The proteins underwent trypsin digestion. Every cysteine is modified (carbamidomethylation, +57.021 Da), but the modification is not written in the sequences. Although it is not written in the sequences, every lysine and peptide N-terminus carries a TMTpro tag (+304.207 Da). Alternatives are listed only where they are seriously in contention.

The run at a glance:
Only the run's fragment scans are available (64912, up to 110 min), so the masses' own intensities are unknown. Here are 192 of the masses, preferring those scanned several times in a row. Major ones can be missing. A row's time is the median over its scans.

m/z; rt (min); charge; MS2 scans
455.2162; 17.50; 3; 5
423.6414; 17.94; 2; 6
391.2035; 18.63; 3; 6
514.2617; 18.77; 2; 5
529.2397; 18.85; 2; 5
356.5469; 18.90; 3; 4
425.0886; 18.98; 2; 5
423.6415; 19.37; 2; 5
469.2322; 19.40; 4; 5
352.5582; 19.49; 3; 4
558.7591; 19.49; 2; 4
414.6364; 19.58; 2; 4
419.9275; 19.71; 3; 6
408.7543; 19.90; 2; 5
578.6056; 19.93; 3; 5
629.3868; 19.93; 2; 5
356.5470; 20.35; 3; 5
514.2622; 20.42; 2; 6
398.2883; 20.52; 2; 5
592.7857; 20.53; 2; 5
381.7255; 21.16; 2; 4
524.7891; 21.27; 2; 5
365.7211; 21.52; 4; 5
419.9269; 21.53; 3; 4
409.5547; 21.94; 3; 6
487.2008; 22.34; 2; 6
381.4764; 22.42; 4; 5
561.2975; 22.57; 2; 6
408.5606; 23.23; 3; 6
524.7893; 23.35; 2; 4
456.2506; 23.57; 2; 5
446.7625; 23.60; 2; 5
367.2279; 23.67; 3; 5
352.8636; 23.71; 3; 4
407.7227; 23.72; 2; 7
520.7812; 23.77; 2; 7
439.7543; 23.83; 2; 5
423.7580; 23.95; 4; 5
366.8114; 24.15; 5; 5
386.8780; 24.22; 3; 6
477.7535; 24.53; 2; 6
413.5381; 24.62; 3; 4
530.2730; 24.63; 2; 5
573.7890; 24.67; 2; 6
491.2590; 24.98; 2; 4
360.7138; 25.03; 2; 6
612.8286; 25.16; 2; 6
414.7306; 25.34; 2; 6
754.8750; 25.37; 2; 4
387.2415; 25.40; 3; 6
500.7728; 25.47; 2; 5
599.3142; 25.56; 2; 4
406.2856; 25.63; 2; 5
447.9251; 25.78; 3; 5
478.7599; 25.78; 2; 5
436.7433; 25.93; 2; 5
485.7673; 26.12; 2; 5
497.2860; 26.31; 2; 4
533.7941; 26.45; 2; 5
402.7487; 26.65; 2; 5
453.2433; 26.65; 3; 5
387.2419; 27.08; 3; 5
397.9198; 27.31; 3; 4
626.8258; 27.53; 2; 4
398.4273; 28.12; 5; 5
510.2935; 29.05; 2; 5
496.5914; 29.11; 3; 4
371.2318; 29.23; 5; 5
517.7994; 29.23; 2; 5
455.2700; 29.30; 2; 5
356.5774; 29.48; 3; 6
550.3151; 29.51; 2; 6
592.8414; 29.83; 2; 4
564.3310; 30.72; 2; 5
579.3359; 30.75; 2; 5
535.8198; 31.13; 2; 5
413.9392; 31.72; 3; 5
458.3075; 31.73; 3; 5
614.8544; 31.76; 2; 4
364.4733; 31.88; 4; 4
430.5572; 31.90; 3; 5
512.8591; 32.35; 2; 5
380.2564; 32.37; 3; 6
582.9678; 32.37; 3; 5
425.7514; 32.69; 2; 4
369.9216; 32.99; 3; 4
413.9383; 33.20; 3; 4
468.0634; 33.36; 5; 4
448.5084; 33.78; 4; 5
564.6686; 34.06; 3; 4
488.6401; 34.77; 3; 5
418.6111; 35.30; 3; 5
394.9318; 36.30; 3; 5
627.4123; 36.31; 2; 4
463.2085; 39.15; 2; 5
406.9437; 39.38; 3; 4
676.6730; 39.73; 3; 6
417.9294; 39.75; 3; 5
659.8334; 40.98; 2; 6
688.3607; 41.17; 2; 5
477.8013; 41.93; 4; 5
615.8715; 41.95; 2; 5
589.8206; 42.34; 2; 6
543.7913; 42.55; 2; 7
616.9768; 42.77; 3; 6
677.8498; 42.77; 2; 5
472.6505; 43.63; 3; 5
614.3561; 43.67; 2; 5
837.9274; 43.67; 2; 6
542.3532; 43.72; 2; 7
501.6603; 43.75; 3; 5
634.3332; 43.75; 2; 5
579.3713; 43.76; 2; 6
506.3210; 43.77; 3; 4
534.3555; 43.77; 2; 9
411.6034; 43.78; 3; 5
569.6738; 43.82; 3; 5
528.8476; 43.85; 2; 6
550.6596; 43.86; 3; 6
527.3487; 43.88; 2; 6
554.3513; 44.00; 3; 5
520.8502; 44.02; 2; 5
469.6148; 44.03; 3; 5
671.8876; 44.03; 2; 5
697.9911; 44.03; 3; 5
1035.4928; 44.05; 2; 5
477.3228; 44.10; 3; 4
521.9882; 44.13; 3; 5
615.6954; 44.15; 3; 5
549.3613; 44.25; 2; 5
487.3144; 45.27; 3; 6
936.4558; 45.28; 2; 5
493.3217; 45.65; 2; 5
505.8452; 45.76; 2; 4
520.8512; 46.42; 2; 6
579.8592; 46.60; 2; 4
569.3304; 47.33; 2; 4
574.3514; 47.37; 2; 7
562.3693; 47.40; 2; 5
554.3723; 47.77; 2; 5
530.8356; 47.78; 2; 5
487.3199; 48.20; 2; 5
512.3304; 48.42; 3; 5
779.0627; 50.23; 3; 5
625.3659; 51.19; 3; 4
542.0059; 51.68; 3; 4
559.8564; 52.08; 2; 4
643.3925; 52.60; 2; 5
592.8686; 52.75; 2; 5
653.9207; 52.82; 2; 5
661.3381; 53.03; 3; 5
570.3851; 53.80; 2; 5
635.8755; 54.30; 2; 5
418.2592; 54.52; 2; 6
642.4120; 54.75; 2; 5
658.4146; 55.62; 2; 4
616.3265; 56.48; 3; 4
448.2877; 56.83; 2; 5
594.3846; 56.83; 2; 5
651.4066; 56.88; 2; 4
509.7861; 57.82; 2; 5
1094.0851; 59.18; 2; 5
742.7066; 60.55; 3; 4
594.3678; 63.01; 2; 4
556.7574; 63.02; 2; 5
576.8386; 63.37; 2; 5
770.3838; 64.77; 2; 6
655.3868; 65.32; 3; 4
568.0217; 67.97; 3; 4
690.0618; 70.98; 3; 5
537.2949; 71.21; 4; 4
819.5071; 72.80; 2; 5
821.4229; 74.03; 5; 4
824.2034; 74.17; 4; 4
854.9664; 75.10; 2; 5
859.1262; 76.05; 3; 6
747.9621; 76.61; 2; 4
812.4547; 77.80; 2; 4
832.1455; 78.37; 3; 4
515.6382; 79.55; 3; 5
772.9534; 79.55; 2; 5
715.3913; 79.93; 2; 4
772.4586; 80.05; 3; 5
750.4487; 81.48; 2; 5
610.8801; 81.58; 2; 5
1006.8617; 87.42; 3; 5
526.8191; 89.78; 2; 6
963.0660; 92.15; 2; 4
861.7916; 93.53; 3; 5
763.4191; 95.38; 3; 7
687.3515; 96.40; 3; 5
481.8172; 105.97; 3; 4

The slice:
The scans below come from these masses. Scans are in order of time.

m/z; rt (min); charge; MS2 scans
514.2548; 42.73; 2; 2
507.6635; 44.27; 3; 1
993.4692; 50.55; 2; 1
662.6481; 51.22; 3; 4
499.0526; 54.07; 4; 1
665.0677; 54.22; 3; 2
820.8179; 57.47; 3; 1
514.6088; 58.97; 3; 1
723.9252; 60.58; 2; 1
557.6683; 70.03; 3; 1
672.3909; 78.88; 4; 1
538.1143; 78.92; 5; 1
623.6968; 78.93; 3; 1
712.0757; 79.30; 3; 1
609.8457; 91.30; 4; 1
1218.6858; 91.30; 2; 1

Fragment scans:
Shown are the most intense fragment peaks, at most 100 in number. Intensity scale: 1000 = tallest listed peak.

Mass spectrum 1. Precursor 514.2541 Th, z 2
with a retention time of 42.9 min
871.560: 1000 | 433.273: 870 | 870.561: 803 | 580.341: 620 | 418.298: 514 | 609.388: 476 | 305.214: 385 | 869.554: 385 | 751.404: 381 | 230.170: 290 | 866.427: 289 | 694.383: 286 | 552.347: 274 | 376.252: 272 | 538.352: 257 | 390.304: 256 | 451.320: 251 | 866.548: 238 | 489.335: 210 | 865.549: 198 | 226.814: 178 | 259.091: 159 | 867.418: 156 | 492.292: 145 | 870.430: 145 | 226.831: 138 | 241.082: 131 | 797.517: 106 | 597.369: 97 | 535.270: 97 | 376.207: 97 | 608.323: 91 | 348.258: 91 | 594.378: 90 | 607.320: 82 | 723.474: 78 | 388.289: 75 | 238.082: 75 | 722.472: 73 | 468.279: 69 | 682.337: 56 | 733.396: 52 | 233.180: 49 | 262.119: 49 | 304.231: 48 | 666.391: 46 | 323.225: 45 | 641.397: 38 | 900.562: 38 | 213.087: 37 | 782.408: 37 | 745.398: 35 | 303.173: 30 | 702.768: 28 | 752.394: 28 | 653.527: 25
Annotated peaks: 433.27 is b2; 580.34 is b3; 305.21 is whole tag; 751.40 is b5; 694.38 is b4; 552.35 is a3; 376.25 is b1; 259.09 is y2-H2O; 348.26 is a1; 733.40 is b5-H2O; 666.39 is a4
Sequences that fit:
1. AGFNGEE [35%]

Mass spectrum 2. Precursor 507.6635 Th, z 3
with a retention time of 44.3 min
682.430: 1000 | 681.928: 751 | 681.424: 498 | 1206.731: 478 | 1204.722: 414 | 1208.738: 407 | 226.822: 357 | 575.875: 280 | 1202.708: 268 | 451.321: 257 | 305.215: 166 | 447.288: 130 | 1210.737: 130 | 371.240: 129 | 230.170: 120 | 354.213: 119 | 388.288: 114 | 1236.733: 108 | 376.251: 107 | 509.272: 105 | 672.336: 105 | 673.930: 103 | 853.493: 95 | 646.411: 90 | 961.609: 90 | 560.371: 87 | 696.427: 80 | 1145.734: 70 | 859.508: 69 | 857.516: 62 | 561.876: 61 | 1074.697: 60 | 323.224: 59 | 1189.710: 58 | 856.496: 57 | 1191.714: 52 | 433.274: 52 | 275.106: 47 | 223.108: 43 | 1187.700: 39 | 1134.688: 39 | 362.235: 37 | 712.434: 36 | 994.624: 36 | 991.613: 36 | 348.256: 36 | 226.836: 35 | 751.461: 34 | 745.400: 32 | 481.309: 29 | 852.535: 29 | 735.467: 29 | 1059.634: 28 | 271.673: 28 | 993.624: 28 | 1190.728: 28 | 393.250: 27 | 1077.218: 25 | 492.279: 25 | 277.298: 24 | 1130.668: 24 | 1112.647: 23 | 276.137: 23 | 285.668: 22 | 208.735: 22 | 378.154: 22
Annotated peaks: 575.88 is b6^2; 305.22 is whole tag; 447.29 is b2; 371.24 is y3; 354.21 is y3-NH3; 376.25 is b1; 673.93 is b8^2; 961.61 is y6; 560.37 is b3; 1145.73 is y8; 1074.70 is y7; 348.26 is a1; 481.31 is y6^2
Sequences that fit:
1. AAISAKPVR [99%]

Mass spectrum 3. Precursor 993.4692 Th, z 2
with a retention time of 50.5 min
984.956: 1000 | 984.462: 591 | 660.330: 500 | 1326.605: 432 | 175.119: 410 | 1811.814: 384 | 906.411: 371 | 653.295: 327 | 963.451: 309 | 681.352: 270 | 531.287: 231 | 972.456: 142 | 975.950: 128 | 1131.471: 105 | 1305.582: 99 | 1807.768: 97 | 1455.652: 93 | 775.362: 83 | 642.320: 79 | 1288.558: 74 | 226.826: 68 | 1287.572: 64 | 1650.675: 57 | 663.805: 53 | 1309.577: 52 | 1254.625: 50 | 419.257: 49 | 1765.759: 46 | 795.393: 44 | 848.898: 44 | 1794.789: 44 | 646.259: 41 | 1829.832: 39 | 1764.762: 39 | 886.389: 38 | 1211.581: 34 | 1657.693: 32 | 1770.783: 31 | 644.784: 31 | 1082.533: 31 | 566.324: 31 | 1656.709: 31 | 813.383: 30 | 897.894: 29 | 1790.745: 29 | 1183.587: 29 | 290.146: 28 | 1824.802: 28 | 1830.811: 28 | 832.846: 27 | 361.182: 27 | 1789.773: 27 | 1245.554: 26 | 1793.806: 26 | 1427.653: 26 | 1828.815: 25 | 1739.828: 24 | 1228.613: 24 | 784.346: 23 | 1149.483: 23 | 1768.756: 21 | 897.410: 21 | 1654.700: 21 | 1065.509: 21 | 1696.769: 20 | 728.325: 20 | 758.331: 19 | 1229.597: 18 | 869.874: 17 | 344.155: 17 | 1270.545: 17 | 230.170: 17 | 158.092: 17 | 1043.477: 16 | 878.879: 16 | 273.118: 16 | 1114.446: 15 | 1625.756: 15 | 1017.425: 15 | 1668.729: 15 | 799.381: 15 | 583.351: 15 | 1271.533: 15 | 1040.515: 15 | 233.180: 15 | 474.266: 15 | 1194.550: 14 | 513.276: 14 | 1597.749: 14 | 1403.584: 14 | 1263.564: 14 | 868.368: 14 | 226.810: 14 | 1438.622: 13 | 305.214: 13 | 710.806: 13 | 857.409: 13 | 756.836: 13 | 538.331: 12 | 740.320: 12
Annotated peaks: 984.96 is parent-NH3^2; 984.46 is parent-H2O^2; 660.33 is y6; 1326.61 is b8; 175.12 is y1; 1811.81 is b13; 906.41 is b13^2; 653.30 is y11^2; 681.35 is b3; 531.29 is y5; 1305.58 is y11; 1455.65 is b9; 775.36 is y7; 642.32 is y6-H2O; 1288.56 is y11-NH3; 1287.57 is y11-H2O; 663.81 is b8^2; 1309.58 is b8-NH3; 419.26 is b1; 795.39 is b4; 848.90 is b12^2; 1794.79 is b13-NH3; 886.39 is y8-H2O; 1211.58 is b7; 644.78 is y11-NH3^2; 1082.53 is b6; 566.32 is b2; 813.38 is b11^2; 897.89 is b13-NH3^2; 1183.59 is a7; 290.15 is y2; 361.18 is y3; 1793.81 is b13-H2O; 1427.65 is a9; 784.35 is y13^2; 897.41 is b13-H2O^2; 1065.51 is b6-NH3; 728.33 is b9^2; 758.33 is y7-NH3; 344.16 is y3-NH3; 158.09 is y1-NH3; 1043.48 is y9-NH3; 273.12 is y2-NH3; 1625.76 is b11; 474.27 is y4; 1194.55 is b7-NH3; 513.28 is y5-H2O; 1597.75 is a11; 1403.58 is y12-NH3; 1438.62 is b9-NH3; 305.21 is whole tag; 710.81 is y12^2; 756.84 is b10^2; 538.33 is a2
Sequences that fit:
1. NFDNMREDEGLADR [99%]

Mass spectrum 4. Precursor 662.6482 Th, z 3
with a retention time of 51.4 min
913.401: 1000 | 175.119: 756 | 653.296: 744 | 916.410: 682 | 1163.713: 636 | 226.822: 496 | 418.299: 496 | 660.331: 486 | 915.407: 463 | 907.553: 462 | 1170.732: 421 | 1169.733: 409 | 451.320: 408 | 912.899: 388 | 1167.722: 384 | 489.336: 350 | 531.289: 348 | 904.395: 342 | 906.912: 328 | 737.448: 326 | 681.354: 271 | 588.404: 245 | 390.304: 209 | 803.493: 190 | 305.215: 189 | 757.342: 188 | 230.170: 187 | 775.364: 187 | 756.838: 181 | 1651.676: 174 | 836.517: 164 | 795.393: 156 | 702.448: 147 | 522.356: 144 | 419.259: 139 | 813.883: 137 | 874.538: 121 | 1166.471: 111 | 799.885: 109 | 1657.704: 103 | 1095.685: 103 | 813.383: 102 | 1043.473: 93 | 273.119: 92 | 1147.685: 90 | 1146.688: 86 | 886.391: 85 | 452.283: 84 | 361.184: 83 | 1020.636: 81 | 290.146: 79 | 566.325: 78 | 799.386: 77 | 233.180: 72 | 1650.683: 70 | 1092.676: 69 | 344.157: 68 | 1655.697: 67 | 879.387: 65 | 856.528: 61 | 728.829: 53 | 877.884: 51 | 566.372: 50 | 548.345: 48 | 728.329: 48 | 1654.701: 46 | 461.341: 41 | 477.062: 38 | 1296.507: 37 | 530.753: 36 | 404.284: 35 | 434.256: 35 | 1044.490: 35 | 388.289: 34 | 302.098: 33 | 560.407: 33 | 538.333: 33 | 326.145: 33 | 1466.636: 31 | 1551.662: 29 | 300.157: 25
Same neutral mass as scan 3, at another charge. Recurring here: scan 3's b11^2, y1, y2, y3, y5, y6, y7 and y11^2.
Annotated peaks: 175.12 is y1; 653.30 is y11^2; 660.33 is y6; 531.29 is y5; 904.40 is y8; 681.35 is b3; 305.22 is whole tag; 757.34 is y7-H2O; 775.36 is y7; 756.84 is b10^2; 795.39 is b4; 419.26 is b1; 813.88 is b11^2 isotope; 813.38 is b11^2; 1043.47 is y9-NH3; 273.12 is y2-NH3; 886.39 is y8-H2O; 361.18 is y3; 290.15 is y2; 566.33 is b2; 344.16 is y3-NH3; 728.83 is b9^2 isotope; 728.33 is b9^2; 530.75 is y9^2; 302.10 is int(DEG); 538.33 is a2; 300.16 is int(EGL)
Sequences that fit:
1. NFDNMREDEGLADR [99%]
Probably mixed in: IAVNTAK, charge 2, m/z 662.92; its peaks: 451.32 is y1; 489.34 is b2; 522.36 is y2; 588.40 is b3; 702.45 is b4; 737.45 is y4; 803.49 is b5; 836.52 is y5; 874.54 is b6; 907.55 is y6

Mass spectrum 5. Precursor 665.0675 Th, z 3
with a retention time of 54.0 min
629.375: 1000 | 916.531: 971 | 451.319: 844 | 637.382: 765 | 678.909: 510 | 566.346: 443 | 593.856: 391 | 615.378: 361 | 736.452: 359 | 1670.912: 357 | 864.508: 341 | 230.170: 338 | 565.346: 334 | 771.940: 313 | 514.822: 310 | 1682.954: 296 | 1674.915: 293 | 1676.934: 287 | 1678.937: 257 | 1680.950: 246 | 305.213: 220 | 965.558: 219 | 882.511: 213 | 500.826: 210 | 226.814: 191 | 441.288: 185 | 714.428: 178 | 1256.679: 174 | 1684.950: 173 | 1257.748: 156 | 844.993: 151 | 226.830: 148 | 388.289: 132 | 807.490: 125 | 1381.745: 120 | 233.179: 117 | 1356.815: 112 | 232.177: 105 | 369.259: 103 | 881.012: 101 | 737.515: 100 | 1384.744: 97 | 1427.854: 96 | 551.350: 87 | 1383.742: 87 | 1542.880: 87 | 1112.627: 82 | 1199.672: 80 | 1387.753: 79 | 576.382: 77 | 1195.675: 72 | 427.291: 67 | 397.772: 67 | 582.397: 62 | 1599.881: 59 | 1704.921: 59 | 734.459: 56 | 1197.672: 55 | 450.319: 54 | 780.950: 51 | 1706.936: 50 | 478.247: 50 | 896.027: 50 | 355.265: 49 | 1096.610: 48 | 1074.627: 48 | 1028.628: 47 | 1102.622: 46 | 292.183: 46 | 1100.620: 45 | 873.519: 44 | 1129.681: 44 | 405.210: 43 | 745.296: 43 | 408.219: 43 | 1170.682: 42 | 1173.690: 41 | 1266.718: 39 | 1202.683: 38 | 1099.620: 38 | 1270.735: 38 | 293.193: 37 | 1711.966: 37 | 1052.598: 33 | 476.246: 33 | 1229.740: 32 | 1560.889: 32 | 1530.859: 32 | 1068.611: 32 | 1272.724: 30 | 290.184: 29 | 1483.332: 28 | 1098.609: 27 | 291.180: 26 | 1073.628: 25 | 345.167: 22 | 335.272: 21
Annotated peaks: 629.38 is b7^2; 451.32 is y1; 637.38 is y3; 678.91 is b8^2; 566.35 is y2; 593.86 is b6^2; 736.45 is y4; 864.51 is y6; 565.35 is b5^2; 771.94 is b10^2; 514.82 is b4^2; 305.21 is whole tag; 965.56 is y7; 441.29 is b3^2; 714.43 is b9^2; 1256.68 is y10; 1257.75 is b7; 807.49 is y5; 1356.82 is b8; 369.26 is b1^2; 737.52 is b1; 1427.85 is b9; 1542.88 is b10; 1112.63 is y8; 397.77 is b2^2; 1028.63 is b4; 1129.68 is b5; 1229.74 is a7
Sequences that fit:
1. KGSFTGAVADK [99%]

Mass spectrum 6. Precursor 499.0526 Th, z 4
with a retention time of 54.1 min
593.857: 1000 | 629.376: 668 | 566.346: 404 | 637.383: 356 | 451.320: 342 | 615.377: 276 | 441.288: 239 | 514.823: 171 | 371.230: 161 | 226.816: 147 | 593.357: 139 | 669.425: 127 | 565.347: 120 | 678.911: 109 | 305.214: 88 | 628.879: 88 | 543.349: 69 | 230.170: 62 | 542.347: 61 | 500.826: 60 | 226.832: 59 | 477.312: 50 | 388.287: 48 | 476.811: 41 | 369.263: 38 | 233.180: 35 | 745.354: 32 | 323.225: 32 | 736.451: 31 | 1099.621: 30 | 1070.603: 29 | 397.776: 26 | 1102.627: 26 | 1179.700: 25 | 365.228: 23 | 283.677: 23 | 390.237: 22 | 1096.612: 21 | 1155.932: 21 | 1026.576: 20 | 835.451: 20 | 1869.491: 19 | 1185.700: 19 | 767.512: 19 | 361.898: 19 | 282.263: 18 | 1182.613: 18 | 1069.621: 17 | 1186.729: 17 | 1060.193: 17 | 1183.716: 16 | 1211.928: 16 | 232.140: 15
Same neutral mass as scan 5, at another charge and at about the same time. The peaks in common include that scan's b5^2, b6^2, b7^2, b8^2, y1, y2, y3 and y4.
Annotated peaks: 593.86 is b6^2; 629.38 is b7^2; 566.35 is y2; 637.38 is y3; 451.32 is y1; 441.29 is b3^2; 514.82 is b4^2; 565.35 is b5^2; 678.91 is b8^2; 305.21 is whole tag; 369.26 is b1^2; 736.45 is y4; 397.78 is b2^2; 283.68 is y2^2
Sequences that fit:
1. KGSFTGAVADK [99%]

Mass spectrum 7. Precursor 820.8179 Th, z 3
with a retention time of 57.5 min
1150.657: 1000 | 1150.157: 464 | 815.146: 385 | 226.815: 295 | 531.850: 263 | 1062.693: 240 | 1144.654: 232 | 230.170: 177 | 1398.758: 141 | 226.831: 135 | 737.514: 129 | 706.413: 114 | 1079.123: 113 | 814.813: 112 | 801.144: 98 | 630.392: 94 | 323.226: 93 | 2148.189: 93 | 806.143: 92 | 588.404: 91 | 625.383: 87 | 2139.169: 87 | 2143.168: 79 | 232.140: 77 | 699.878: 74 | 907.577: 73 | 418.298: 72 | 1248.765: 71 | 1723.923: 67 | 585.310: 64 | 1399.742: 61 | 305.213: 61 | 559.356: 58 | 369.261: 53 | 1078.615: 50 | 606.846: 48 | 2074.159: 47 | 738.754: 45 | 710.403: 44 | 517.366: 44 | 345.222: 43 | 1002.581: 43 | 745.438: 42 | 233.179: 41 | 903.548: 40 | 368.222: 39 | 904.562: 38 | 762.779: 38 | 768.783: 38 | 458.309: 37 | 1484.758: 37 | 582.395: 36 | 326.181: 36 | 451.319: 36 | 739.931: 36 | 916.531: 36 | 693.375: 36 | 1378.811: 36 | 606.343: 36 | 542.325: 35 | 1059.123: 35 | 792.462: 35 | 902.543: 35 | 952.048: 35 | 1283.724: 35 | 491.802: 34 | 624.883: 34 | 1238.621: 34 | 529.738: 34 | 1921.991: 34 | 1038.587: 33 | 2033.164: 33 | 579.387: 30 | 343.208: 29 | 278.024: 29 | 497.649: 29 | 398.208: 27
Annotated peaks: 815.15 is parent-NH3^3; 531.85 is y7^2; 1062.69 is y7; 1398.76 is b8; 737.51 is b1; 814.81 is parent-H2O^3; 630.39 is y6; 232.14 is y2; 699.88 is b8^2; 1248.77 is y9; 1723.92 is y14; 305.21 is whole tag; 559.36 is y5; 369.26 is b1^2; 606.85 is b6^2; 345.22 is y3; 458.31 is y4; 739.93 is y11^2; 542.33 is b5^2; 1283.72 is b7; 491.80 is b4^2; 624.88 is y9^2
Sequences that fit:
1. KGGMTEADKATLLGR [99%]

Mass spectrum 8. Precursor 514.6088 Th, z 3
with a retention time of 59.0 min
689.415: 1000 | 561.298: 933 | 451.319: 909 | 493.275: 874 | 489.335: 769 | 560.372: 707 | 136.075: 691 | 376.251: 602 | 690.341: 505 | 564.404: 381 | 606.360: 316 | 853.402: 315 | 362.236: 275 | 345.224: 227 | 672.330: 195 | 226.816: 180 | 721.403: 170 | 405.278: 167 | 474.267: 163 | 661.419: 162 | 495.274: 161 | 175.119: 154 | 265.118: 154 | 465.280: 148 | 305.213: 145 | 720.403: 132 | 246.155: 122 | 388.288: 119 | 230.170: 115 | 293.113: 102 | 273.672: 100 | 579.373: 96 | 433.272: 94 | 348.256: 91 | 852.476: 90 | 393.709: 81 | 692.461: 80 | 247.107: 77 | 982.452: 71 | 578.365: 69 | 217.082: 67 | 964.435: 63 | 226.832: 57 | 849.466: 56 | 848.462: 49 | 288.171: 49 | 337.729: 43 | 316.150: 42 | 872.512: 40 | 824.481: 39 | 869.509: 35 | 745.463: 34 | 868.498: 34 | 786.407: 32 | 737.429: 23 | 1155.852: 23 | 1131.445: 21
Annotated peaks: 689.42 is b4; 561.30 is y5; 489.34 is b2; 560.37 is b3; 136.08 is imm Y; 376.25 is b1; 690.34 is y6; 853.40 is y7; 345.22 is y3; 672.33 is y6-H2O; 474.27 is y4; 661.42 is a4; 175.12 is y1; 265.12 is int(EY-CO); 305.21 is whole tag; 246.16 is y2; 293.11 is int(EY); 348.26 is a1; 852.48 is b5; 982.45 is y8; 217.08 is int(ES); 964.44 is y8-H2O; 316.15 is int(SEV); 824.48 is a5
Sequences that fit:
1. AIAEYESEVAR [99%]
Probably mixed in: GMLNQQLK, charge 3, m/z 513.98; its peaks: 451.32 is y1; 493.28 is b2; 564.40 is y2; 606.36 is b3; 692.46 is y3; 720.40 is b4; 848.46 is b5

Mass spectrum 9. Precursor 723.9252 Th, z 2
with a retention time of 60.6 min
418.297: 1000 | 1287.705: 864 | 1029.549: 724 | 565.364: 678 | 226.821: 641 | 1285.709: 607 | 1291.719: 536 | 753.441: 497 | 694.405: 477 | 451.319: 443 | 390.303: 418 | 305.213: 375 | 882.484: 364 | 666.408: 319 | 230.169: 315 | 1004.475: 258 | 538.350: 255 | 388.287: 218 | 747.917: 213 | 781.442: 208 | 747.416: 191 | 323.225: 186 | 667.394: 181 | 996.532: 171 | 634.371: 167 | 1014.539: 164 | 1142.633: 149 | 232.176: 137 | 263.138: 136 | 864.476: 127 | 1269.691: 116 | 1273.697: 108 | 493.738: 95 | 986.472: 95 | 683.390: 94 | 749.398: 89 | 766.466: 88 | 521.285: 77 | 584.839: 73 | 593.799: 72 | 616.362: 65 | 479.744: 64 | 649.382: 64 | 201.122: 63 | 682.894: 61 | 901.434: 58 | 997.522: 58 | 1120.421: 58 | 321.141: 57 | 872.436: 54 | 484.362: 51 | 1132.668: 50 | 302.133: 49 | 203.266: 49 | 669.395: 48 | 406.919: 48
Annotated peaks: 418.30 is b1; 1029.55 is y6; 565.36 is b2; 753.44 is y4; 694.41 is b3; 451.32 is y1; 390.30 is a1; 305.21 is whole tag; 882.48 is b5; 666.41 is y3; 781.44 is b4; 996.53 is b6; 864.48 is b5-H2O; 649.38 is y3-NH3
Sequences that fit:
1. IFESTNK [99%]

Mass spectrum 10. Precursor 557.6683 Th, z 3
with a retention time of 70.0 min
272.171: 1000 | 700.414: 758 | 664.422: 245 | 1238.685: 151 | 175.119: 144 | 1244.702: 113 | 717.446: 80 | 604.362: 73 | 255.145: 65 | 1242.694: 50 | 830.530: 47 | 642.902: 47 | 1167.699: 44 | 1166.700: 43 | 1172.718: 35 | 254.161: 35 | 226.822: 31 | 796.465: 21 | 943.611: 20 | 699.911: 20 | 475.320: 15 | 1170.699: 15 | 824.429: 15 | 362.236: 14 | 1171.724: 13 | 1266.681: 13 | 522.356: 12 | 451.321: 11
Annotated peaks: 272.17 is y2; 700.41 is b10^2; 175.12 is y1; 717.45 is b4; 604.36 is b3; 255.15 is y2-NH3; 830.53 is b5; 642.90 is b9^2; 254.16 is y2-H2O; 943.61 is b6; 475.32 is b2; 824.43 is y7-NH3; 362.24 is b1
Sequences that fit:
1. GLEIILQGRDPR [99%]

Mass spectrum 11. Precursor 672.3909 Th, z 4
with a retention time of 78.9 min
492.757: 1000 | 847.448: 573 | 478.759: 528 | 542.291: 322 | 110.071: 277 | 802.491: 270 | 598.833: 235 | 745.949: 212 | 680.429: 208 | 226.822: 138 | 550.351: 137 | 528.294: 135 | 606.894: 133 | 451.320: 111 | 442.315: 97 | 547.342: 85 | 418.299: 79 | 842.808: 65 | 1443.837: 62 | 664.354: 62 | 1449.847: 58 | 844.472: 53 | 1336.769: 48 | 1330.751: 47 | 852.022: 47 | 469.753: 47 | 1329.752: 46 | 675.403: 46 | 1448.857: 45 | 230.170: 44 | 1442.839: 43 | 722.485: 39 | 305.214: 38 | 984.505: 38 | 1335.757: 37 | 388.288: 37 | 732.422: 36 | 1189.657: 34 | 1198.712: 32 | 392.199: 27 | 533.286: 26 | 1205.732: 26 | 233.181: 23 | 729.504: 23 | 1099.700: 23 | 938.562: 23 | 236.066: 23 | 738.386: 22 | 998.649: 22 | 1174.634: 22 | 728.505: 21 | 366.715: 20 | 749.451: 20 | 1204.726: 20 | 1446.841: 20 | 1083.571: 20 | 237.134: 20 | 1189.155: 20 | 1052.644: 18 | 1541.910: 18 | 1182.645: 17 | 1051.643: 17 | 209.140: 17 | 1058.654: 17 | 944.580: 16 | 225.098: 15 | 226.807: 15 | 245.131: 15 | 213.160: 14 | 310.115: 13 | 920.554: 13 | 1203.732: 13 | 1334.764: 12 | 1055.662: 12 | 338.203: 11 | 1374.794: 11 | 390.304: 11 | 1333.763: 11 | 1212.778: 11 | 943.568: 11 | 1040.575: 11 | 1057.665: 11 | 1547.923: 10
Annotated peaks: 492.76 is b6^2; 847.45 is b5; 542.29 is b7^2; 110.07 is imm H; 802.49 is y8^2; 598.83 is b8^2; 745.95 is y7^2; 680.43 is y6^2; 550.35 is y4^2; 606.89 is y5^2; 451.32 is y1; 442.32 is y2^2; 547.34 is b2; 418.30 is b1; 664.35 is b9^2; 852.02 is y9^2; 675.40 is b3; 305.21 is whole tag; 984.51 is b6; 732.42 is b4; 392.20 is int(IMF); 533.29 is b7-H2O^2; 1099.70 is y4; 998.65 is y3; 1083.57 is b7; 237.13 is int(HV); 209.14 is int(HV-CO); 245.13 is int(IM); 213.16 is int(VI); 310.12 is int(GDH); 920.55 is y10^2; 390.30 is a1; 1212.78 is y5
Sequences that fit:
1. IEQGDHVIMFLTDKK [99%]

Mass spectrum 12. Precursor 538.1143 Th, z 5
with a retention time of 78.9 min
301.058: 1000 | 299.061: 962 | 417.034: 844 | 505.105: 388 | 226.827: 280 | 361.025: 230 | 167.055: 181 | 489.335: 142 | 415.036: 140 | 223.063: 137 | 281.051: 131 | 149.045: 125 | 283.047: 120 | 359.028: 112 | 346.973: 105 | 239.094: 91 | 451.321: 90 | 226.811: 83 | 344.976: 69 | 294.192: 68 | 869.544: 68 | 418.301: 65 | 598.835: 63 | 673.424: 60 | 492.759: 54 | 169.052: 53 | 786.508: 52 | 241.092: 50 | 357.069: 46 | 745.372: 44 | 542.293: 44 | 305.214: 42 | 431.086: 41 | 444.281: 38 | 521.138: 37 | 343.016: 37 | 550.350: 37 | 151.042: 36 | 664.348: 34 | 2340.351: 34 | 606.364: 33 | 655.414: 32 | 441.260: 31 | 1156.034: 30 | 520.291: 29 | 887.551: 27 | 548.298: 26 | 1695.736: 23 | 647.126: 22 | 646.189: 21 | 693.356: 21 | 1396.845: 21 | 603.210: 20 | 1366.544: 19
The same neutral mass as scan 11, in a different charge state and at about the same time. Recurring here: scan 11's b1, b6^2, b7^2, b8^2, y1 and y4^2.
Annotated peaks: 451.32 is y1; 418.30 is b1; 598.84 is b8^2; 492.76 is b6^2; 542.29 is b7^2; 305.21 is whole tag; 550.35 is y4^2
Sequences that fit:
1. IEQGDHVIMFLTDKK [90%]

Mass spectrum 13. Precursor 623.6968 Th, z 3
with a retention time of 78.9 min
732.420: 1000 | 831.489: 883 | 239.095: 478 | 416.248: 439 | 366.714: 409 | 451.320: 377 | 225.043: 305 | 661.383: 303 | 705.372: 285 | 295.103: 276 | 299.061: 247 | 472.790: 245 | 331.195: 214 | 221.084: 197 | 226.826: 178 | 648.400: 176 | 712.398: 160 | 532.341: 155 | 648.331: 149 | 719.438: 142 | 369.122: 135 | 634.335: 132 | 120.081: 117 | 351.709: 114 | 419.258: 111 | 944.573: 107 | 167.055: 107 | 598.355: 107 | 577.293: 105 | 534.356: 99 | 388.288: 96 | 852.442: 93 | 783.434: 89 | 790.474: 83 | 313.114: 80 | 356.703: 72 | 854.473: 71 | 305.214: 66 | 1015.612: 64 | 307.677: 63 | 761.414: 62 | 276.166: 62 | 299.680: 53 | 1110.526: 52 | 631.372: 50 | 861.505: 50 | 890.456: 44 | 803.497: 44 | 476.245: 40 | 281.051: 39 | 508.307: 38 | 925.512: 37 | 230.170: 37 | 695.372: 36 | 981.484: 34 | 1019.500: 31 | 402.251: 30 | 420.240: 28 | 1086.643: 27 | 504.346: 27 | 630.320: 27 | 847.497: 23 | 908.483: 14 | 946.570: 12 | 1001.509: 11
Annotated peaks: 732.42 is b4; 831.49 is b5; 451.32 is y1; 661.38 is b3; 648.40 is y3-CH4SO; 712.40 is y3; 532.34 is b2; 719.44 is y4-CH4SO; 419.26 is b1; 944.57 is b6; 598.36 is y2; 534.36 is y2-CH4SO; 783.43 is y4; 790.47 is y5-CH4SO; 356.70 is y3^2; 854.47 is y5; 305.21 is whole tag; 1015.61 is b7; 299.68 is y2^2; 861.51 is y6-CH4SO; 803.50 is a5; 925.51 is y6; 695.37 is y3-NH3; 1086.64 is b8; 504.35 is a2; 908.48 is y6-NH3
Sequences that fit:
1. NIEAVLAAANM[Oxidation]K [99%]
Probably mixed in: DVDAFEELATAETR, charge 3, m/z 624.32; its peaks: 276.17 is y2; 476.25 is y4; 577.29 is y5; 634.34 is b3; 648.33 is y6; 705.37 is b4; 761.41 is y7; 852.44 is b5; 890.46 is y8; 981.48 is b6; 1019.50 is y9; 1110.53 is b7

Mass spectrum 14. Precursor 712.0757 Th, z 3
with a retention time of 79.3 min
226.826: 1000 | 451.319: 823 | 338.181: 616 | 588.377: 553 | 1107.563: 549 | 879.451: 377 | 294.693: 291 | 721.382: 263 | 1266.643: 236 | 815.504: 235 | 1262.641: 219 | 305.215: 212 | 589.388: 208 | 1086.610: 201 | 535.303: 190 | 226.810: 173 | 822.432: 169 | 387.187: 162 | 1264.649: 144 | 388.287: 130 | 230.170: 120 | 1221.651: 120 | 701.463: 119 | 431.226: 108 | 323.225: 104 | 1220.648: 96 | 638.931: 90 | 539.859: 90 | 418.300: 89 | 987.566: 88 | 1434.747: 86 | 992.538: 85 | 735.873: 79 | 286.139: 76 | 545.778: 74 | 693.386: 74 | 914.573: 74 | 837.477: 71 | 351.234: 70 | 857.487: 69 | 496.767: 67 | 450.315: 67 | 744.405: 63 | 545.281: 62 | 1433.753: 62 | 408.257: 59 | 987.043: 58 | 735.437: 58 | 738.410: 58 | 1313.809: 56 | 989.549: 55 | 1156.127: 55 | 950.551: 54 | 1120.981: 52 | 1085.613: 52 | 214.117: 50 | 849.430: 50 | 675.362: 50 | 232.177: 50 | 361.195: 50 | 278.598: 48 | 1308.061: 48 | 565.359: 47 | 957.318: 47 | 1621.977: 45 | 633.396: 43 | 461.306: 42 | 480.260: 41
Annotated peaks: 451.32 is y1; 588.38 is y2; 1107.56 is b7; 879.45 is b5; 294.69 is y2^2; 721.38 is b3; 815.50 is y4; 305.22 is whole tag; 535.30 is b2; 822.43 is b4; 387.19 is int(TGID); 1221.65 is b8 isotope; 701.46 is y3; 1220.65 is b8; 1434.75 is b10 isotope; 992.54 is b6; 286.14 is int(GID); 693.39 is a3; 914.57 is y5; 351.23 is y3^2; 1433.75 is b10; 408.26 is y4^2; 214.12 is int(VN)
Sequences that fit:
1. TEWTGIDIVNLHK [99%]

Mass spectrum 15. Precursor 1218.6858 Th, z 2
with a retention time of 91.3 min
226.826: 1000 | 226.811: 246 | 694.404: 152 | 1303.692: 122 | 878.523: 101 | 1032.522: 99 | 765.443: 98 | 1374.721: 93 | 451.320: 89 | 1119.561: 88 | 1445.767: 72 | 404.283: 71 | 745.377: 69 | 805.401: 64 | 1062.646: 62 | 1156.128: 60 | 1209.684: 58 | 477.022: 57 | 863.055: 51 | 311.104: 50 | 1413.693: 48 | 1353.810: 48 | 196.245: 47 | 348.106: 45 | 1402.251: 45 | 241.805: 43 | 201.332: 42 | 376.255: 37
Annotated peaks: 694.40 is y4; 1303.69 is b10; 878.52 is y6; 1032.52 is b7; 765.44 is y5; 1374.72 is b11; 451.32 is y1; 1119.56 is b8; 1445.77 is b12; 404.28 is b1; 805.40 is b5; 1062.65 is y8; 1209.68 is parent-H2O^2
Sequences that fit:
1. VGDNDNLSALAAILAGADK [99%]

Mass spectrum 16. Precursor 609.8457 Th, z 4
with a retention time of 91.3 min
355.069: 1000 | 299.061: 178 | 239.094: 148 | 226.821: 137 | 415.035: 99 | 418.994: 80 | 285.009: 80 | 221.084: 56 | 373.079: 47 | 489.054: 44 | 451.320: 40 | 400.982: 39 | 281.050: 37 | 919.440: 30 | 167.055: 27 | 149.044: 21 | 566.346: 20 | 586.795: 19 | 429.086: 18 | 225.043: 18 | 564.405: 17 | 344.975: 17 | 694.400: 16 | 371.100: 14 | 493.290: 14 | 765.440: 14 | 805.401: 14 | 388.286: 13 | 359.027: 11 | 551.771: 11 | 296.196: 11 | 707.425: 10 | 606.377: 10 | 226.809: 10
Same neutral mass as scan 15, at another charge and at about the same time. Shared peaks include that scan's b5, y1, y4 and y5.
Annotated peaks: 451.32 is y1; 919.44 is b6; 566.35 is y2; 694.40 is y4; 765.44 is y5; 805.40 is b5
Sequences that fit:
1. VGDNDNLSALAAILAGADK [90%]

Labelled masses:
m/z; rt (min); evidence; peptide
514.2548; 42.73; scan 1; AGFNGEE (only a guess)
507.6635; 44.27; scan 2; AAISAKPVR
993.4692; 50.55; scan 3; NFDNMREDEGLADR
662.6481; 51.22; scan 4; NFDNMREDEGLADR
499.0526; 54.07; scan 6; KGSFTGAVADK
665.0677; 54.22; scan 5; KGSFTGAVADK
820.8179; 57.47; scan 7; KGGMTEADKATLLGR
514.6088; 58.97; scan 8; AIAEYESEVAR
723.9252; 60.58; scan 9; IFESTNK
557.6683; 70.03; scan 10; GLEIILQGRDPR
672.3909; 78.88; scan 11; IEQGDHVIMFLTDKK
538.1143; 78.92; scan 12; IEQGDHVIMFLTDKK
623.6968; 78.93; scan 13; NIEAVLAAANM[Oxidation]K
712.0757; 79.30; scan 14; TEWTGIDIVNLHK
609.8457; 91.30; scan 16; VGDNDNLSALAAILAGADK
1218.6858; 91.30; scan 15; VGDNDNLSALAAILAGADK